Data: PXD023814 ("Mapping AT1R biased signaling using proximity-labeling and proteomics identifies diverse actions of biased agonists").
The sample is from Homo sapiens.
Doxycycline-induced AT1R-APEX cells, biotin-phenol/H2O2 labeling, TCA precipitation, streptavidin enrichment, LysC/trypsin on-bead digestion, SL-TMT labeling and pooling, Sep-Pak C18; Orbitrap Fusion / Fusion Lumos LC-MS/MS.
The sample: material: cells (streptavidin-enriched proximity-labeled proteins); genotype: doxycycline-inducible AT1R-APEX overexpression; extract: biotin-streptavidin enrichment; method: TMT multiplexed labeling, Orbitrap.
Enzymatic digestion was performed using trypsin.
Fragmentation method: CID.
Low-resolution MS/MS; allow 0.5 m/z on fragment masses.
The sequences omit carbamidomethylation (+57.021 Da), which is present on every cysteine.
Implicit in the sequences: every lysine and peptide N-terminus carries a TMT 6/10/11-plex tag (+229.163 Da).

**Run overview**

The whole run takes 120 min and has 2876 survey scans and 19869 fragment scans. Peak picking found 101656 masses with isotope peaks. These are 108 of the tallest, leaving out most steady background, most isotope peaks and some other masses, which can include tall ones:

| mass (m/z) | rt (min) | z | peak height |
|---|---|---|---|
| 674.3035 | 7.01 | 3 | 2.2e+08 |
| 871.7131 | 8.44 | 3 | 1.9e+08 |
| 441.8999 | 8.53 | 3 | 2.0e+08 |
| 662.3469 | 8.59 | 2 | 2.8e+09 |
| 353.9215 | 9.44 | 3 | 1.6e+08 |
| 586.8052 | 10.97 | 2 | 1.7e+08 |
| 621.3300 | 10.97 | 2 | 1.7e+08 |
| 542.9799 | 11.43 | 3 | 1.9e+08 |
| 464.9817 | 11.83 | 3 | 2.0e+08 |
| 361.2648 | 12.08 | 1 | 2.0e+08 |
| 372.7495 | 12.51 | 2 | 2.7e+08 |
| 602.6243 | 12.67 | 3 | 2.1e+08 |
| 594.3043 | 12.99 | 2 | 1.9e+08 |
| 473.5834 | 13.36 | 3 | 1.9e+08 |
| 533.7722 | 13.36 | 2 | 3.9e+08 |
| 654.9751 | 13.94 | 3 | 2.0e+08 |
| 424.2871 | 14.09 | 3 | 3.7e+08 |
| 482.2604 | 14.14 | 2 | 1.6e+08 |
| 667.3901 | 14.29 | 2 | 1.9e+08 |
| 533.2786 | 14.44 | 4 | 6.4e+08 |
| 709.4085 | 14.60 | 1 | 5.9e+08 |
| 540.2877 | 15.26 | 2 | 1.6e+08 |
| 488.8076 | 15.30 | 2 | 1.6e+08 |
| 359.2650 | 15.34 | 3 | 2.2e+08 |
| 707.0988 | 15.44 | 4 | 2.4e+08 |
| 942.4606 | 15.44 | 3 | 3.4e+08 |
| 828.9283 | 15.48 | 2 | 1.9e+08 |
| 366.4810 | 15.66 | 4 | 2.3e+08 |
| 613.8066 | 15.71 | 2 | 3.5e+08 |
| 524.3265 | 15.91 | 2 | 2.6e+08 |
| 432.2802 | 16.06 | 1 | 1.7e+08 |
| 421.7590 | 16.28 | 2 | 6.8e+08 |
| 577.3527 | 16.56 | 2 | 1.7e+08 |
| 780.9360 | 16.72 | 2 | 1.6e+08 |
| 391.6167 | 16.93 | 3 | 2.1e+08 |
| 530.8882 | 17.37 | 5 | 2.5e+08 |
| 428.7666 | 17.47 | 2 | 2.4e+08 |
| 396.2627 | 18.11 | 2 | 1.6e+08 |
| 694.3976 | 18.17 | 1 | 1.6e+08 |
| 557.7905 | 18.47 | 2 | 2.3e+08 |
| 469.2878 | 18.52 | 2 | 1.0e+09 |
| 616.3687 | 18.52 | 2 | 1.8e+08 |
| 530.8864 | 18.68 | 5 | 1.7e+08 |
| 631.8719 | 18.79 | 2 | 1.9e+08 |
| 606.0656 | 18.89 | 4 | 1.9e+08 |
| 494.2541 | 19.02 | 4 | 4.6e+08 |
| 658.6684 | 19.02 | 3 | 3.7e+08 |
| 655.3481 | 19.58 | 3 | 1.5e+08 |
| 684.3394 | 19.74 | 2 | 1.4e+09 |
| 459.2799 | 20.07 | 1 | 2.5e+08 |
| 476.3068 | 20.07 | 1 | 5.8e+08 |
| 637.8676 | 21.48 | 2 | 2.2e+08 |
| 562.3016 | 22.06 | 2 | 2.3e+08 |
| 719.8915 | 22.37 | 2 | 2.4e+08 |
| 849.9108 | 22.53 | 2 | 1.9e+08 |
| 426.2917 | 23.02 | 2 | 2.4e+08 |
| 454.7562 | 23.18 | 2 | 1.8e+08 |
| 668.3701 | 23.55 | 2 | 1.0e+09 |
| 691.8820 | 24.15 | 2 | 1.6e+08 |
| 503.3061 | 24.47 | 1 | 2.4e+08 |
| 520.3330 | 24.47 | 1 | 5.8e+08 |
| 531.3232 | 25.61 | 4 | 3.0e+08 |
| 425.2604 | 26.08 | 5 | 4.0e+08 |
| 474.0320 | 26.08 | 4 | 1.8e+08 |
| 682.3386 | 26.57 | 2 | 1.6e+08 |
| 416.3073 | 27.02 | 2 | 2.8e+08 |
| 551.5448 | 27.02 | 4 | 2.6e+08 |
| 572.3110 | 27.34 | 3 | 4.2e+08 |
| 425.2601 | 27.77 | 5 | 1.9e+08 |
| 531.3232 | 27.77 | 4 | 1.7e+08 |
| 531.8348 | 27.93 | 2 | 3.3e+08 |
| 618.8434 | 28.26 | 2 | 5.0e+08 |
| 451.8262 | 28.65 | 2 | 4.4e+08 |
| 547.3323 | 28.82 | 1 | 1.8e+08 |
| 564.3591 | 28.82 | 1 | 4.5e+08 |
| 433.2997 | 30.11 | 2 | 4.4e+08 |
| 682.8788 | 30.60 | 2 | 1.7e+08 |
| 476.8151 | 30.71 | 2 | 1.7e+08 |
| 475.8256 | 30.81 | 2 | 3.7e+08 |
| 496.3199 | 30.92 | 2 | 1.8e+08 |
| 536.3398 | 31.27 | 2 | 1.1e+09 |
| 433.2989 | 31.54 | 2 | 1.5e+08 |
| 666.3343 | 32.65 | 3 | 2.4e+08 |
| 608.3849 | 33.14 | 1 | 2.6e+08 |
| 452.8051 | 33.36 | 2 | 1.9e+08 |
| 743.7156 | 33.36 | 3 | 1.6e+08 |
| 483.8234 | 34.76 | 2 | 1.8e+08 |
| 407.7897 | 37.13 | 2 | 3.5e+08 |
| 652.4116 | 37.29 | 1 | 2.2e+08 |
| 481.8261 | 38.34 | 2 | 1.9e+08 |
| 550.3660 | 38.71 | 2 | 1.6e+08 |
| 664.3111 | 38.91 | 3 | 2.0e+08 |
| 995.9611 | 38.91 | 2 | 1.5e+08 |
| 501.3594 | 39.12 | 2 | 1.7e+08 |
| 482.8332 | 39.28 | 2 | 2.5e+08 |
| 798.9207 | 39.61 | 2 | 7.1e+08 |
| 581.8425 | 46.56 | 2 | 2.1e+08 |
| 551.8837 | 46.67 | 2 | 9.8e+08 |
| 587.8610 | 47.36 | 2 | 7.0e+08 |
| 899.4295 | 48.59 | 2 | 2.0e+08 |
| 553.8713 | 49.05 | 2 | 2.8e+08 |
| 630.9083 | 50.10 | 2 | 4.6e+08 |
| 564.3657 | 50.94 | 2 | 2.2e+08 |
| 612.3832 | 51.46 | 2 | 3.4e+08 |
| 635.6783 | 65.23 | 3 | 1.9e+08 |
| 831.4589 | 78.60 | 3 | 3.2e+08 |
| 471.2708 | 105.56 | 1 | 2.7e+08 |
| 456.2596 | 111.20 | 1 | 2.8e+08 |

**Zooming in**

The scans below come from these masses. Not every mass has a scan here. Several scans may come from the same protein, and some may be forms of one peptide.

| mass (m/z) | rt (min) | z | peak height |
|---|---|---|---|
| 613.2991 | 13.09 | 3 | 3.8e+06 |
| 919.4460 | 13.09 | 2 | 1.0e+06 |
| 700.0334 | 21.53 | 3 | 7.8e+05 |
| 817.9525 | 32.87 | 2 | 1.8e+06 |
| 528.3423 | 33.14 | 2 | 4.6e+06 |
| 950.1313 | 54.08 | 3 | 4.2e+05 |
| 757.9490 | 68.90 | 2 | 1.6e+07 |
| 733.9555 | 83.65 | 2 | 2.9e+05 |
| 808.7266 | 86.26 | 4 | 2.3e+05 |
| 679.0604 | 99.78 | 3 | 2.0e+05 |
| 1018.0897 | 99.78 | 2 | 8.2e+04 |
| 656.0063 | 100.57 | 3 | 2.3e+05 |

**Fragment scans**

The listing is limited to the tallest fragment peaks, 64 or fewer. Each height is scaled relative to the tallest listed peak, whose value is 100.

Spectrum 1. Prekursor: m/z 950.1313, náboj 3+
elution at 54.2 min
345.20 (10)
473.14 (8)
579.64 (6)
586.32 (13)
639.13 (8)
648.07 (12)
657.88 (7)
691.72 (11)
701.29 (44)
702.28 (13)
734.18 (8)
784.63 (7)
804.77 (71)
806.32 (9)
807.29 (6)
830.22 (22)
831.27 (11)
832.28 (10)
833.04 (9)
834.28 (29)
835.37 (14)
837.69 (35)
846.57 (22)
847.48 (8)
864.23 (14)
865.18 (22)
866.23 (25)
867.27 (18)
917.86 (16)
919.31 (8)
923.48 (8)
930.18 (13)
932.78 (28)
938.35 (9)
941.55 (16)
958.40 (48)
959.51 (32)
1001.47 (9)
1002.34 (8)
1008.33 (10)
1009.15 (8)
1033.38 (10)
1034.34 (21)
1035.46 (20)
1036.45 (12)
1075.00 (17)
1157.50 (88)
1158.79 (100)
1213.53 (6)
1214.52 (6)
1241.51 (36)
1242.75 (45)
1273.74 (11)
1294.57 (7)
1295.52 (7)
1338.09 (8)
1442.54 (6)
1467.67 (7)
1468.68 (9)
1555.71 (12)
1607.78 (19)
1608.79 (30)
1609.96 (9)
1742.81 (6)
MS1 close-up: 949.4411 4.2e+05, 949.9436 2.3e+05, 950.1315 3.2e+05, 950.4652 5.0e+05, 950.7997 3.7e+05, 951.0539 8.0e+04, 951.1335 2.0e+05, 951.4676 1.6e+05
Fragment ions: 345.20 [b1], 473.14 [b2], 586.32 [b3], 648.07 [y5 or y10++], 691.72 [y11++], 701.29 [b4], 702.28 [b4 M+1], 734.18 [b10++], 804.77 [y13++], 830.22 [b5], 831.27 [b5 M+1], 834.28 [y6], 835.37 [y6 M+1], 846.57 [b12++], 958.40 [b6], 959.51 [b6 M+1], 1008.33 [b15++], 1075.00 [y17++], 1157.50 [y9], 1213.53 [a8], 1241.51 [b8], 1294.57 [y10], 1295.52 [y10 M+1], 1338.09 [b20++], 1467.67 [b10], 1607.78 [y13]
Assignment: DQIDEQPWPESHPIIWQSEER - 99%

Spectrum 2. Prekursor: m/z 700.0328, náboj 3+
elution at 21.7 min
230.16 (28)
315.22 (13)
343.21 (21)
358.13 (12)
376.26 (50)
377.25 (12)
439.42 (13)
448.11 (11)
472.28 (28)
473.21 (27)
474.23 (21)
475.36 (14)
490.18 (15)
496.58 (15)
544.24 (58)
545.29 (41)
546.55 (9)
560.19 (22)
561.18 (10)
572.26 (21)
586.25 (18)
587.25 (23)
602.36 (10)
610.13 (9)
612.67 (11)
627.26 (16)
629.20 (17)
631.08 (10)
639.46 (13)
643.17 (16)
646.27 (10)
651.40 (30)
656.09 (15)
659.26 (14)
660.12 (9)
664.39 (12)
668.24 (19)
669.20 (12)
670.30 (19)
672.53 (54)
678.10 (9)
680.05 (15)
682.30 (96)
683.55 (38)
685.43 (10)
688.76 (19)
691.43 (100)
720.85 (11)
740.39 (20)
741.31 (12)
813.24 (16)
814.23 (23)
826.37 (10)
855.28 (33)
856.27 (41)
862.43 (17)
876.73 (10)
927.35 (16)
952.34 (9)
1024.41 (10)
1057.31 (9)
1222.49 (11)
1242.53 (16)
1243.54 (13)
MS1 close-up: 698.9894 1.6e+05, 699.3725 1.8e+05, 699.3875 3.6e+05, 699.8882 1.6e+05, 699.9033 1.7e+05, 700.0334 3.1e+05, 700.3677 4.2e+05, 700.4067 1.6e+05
Fragment ions: no assignments
Assignment: none found

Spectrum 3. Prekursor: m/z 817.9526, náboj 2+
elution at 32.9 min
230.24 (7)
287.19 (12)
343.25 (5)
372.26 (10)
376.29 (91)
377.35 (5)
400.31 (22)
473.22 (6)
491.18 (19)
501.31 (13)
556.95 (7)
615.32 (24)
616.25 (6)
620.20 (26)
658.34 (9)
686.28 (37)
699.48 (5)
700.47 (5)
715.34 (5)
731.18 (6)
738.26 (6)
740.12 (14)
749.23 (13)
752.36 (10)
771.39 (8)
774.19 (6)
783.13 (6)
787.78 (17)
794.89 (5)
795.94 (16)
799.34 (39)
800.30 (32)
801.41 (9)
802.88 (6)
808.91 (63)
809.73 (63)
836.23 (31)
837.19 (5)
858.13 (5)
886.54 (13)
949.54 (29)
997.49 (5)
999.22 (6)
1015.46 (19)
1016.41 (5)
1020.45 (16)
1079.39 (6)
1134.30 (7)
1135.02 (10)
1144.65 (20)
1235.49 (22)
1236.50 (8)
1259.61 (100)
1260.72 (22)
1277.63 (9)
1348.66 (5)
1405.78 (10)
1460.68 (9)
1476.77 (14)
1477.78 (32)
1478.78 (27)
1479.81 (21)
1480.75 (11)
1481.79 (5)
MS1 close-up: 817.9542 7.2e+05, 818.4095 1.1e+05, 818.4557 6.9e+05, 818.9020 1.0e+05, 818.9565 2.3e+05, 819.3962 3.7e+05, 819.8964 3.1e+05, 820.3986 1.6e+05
Fragment ions: 287.19 [b1], 372.26 [a2], 376.29 [y1], 377.35 [y1 M+1], 400.31 [b2], 491.18 [y2], 501.31 [b3], 615.32 [b4], 616.25 [b4 M+1], 620.20 [y3], 658.34 [a5], 686.28 [b5], 731.18 [y4-H2O], 749.23 [y4], 771.39 [a6], 799.34 [b6], 808.91 [precursor-H2O++], 809.73 [precursor-NH3++], 836.23 [y5], 837.19 [y5 M+1], 886.54 [b7], 949.54 [y6], 997.49 [b8-H2O], 1015.46 [b8], 1016.41 [b8 M+1], 1020.45 [y7], 1144.65 [b9], 1235.49 [y9], 1236.50 [y9 M+1], 1259.61 [b10], 1260.72 [b10 M+1], 1348.66 [y10]
Assignment: GITNALSEEDK - 99%

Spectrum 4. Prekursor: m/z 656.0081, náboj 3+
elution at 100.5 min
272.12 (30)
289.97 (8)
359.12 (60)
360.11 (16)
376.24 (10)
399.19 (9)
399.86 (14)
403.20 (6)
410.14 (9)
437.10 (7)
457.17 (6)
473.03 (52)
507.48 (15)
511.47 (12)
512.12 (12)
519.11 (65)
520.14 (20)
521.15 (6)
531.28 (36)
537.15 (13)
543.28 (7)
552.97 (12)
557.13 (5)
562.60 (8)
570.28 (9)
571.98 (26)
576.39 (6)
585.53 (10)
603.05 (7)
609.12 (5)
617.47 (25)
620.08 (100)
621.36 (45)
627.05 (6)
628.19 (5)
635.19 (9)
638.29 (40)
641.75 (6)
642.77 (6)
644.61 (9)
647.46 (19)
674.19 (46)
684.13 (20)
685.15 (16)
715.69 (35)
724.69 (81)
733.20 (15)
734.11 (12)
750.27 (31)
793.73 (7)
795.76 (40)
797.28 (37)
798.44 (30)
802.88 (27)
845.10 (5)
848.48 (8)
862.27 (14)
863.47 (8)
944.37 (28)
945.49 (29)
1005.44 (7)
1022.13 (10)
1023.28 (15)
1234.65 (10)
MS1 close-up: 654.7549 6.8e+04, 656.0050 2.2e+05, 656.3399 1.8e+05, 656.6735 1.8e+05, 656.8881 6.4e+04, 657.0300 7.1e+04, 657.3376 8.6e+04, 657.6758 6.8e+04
Fragment ions: 272.12 [y2], 359.12 [y3], 360.11 [y3 M+1], 399.19 [b5++], 457.17 [b2], 512.12 [y8++], 519.11 [y4], 520.14 [y4 M+1], 552.97 [b7++], 570.28 [b3], 585.53 [y9++], 603.05 [y5-NH3], 617.47 [b8++], 620.08 [y5], 641.75 [y10++], 674.19 [b9++], 684.13 [b4], 724.69 [b10++], 733.20 [y6], 797.28 [b5], 802.88 [y13-H2O++], 862.27 [y7], 863.47 [y7 M+1], 944.37 [b6], 1022.13 [y8]
Assignment: NLLNLFCELTCSPR - 99%

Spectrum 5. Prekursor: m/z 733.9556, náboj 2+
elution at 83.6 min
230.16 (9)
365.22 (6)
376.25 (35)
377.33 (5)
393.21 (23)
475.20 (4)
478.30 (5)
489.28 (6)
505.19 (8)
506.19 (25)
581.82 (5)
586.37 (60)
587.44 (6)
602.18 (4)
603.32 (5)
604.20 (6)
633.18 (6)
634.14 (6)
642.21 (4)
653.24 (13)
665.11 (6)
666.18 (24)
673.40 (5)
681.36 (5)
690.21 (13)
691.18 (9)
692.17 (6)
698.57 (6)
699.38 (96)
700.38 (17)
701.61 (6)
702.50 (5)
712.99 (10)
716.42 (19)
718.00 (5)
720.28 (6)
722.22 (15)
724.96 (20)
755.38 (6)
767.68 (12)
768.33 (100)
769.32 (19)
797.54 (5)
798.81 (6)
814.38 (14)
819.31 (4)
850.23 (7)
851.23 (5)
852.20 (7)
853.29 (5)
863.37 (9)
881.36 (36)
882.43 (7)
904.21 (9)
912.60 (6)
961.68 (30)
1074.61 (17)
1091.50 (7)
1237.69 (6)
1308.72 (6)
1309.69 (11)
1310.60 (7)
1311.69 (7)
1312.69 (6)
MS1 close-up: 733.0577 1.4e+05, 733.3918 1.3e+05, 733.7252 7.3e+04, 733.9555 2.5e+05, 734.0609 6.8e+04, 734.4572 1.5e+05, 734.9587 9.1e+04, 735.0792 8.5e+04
Fragment ions: 365.22 [a1], 376.25 [y1], 377.33 [y1 M+1], 393.21 [b1], 478.30 [a2], 489.28 [y2], 506.19 [b2], 586.37 [y3], 587.44 [y3 M+1], 653.24 [b3], 681.36 [y4-H2O], 699.38 [y4], 700.38 [y4 M+1], 724.96 [precursor-H2O++], 768.33 [b4], 769.32 [b4 M+1], 797.54 [y5-NH3], 814.38 [y5], 863.37 [b5-H2O], 881.36 [b5], 882.43 [b5 M+1], 961.68 [y6], 1074.61 [y7], 1091.50 [b7]
Assignment: YLFDLPLK - 99%

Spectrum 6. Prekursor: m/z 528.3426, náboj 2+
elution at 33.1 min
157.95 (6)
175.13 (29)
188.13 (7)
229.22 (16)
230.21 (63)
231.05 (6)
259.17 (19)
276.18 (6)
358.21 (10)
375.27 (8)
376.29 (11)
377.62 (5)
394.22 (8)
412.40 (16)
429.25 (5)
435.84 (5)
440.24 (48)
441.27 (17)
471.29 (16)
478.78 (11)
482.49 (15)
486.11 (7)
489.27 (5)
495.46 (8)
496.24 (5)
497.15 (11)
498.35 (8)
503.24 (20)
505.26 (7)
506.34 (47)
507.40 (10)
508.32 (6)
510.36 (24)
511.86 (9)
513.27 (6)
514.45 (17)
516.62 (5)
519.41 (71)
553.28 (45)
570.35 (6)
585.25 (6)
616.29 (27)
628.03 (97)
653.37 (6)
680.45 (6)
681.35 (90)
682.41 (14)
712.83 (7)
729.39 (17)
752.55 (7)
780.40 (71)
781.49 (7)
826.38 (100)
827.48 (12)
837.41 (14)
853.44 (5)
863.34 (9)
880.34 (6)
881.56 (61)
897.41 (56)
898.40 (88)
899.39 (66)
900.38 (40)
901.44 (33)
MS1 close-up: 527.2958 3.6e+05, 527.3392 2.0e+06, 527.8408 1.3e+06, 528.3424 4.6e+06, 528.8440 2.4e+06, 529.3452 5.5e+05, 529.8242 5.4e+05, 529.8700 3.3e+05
Fragment ions: 157.95 [y1-NH3], 175.13 [y1], 259.17 [y2-NH3], 276.18 [y2], 358.21 [y3-NH3], 375.27 [y3], 440.24 [b2], 441.27 [b2 M+1], 486.11 [y4-NH3], 503.24 [y4], 519.41 [precursor-H2O++], 553.28 [b3], 616.29 [y5], 653.37 [a4], 681.35 [b4], 682.41 [b4 M+1], 729.39 [y6], 752.55 [a5], 780.40 [b5], 781.49 [b5 M+1], 881.56 [b6]
Assignment: PLLQVTR - 99%

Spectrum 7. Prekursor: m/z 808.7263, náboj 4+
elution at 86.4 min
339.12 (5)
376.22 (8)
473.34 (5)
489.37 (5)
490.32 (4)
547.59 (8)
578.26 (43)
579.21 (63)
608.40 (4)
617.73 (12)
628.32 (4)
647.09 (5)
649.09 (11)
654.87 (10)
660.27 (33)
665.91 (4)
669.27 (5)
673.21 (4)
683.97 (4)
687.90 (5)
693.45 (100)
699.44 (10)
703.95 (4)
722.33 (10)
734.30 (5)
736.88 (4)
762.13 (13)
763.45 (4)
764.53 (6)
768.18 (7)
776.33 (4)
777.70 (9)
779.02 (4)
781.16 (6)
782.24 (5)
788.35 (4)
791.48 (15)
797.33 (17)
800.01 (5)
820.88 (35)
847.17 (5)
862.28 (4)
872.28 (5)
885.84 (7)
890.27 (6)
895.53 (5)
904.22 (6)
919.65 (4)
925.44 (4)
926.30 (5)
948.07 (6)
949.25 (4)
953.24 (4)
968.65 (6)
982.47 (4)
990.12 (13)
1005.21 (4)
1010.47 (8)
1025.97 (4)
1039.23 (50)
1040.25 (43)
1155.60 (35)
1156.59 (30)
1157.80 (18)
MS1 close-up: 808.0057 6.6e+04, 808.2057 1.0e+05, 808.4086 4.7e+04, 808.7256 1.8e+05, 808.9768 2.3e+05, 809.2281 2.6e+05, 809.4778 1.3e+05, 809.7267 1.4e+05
Fragment ions: 376.22 [y1], 489.37 [y2], 578.26 [y8++], 617.73 [b14+++], 649.09 [b9++ or y3], 660.27 [b15+++], 693.45 [b16+++], 762.13 [y4], 797.33 [y12++], 820.88 [b12++], 925.44 [b14++], 968.65 [y15++], 1039.23 [b16++], 1155.60 [y8], 1156.59 [y8 M+1]
Assignment: LHHLQVIILDNNPLQVPPAQICLK - 99%

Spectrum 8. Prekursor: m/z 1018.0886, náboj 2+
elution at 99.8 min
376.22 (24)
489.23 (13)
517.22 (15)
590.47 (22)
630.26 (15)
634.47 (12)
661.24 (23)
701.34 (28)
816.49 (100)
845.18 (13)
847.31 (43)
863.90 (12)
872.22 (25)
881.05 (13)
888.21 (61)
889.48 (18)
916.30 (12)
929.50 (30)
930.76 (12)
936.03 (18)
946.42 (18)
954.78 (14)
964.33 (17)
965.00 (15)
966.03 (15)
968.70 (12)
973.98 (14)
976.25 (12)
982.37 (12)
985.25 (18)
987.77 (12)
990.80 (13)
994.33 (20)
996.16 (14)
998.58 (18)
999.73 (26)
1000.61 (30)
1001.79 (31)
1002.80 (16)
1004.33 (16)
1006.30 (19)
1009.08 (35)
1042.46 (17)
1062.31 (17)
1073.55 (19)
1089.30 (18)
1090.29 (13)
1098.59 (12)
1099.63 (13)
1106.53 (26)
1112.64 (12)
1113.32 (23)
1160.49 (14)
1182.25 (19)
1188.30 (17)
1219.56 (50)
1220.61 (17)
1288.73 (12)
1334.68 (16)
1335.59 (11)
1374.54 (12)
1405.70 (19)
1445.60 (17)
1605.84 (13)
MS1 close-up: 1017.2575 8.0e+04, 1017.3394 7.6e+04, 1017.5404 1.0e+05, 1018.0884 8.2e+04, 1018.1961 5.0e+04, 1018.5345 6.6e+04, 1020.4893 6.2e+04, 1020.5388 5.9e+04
Fragment ions: 376.22 [y1], 489.23 [y2 or a3], 517.22 [b3], 590.47 [y3], 630.26 [b4], 661.24 [y4], 701.34 [b5], 816.49 [b6], 847.31 [y5], 929.50 [b7], 946.42 [y6], 1009.08 [precursor-H2O++], 1089.30 [b8], 1090.29 [b8 M+1], 1106.53 [y7], 1219.56 [y8], 1220.61 [y8 M+1], 1334.68 [y9], 1335.59 [y9 M+1], 1374.54 [b10], 1405.70 [y10], 1445.60 [b11], 1605.84 [y12]
Assignment: SLSLADLCVWATLK - 99%

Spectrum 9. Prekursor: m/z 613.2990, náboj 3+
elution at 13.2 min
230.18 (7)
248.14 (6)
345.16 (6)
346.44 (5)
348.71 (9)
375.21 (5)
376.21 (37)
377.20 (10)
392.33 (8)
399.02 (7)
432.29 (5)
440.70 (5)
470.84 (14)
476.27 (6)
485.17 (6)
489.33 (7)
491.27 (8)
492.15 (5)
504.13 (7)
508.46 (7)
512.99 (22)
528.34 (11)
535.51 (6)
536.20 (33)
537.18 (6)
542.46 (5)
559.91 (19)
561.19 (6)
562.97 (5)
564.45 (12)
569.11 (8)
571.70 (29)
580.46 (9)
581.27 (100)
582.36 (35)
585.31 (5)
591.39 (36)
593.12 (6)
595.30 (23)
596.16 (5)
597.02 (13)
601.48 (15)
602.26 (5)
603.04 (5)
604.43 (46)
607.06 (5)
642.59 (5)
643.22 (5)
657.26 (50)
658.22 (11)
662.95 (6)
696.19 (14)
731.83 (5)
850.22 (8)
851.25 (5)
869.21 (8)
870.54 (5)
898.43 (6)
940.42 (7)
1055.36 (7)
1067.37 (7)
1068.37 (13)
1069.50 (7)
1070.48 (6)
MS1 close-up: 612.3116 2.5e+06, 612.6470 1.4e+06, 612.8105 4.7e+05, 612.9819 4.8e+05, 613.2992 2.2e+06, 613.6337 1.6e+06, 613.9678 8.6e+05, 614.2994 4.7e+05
Fragment ions: 348.71 [y3++], 376.21 [y1], 377.20 [y1 M+1], 470.84 [b8++], 485.17 [y6++], 489.33 [b3], 528.34 [b9++], 536.20 [y2], 537.18 [y2 M+1], 571.70 [b10++], 591.39 [y8++], 657.26 [b5], 658.22 [b5 M+1], 696.19 [y3], 731.83 [b12++], 869.21 [b7], 898.43 [y5], 940.42 [b8], 1055.36 [b9], 1067.37 [y7-NH3]
Assignment: ATSPAPDADSCCK - 99%

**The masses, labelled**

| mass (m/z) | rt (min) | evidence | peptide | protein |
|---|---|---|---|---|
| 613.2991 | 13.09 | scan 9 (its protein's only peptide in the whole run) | ATSPAPDADSCCK | KDF1 (or a close relative) (rests on one peptide) |
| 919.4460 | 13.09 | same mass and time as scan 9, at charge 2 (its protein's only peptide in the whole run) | ATSPAPDADSCCK | KDF1 (or a close relative) (rests on one peptide) |
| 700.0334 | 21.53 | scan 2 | not assigned | - |
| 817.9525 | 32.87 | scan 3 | GITNALSEEDK | EPRS1 |
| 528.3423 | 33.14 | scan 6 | PLLQVTR | MYH10 (or a close relative) |
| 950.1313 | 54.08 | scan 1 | DQIDEQPWPESHPIIWQSEER | LRCH2 |
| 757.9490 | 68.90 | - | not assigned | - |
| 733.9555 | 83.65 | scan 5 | YLFDLPLK | LRCH2 |
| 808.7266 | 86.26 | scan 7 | LHHLQVIILDNNPLQVPPAQICLK | LRCH2 |
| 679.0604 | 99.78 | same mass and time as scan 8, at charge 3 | SLSLADLCVWATLK | EPRS1 |
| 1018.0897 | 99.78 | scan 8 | SLSLADLCVWATLK | EPRS1 |
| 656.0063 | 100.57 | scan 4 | NLLNLFCELTCSPR | NPC1 |

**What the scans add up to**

- Scans 1, 5 and 7: 3 peptides of Leucine-rich repeat and calponin homology domain-containing protein 2 (LRCH2, Q5VUJ6). These scans cover residues 175-182, 269-292 and 533-553 of its 765 residues.
- Scans 3 and 8: 2 peptides of Bifunctional glutamate/proline--tRNA ligase (EPRS1, P07814). These scans cover residues 116-129 and 1310-1320 of its 1512 residues.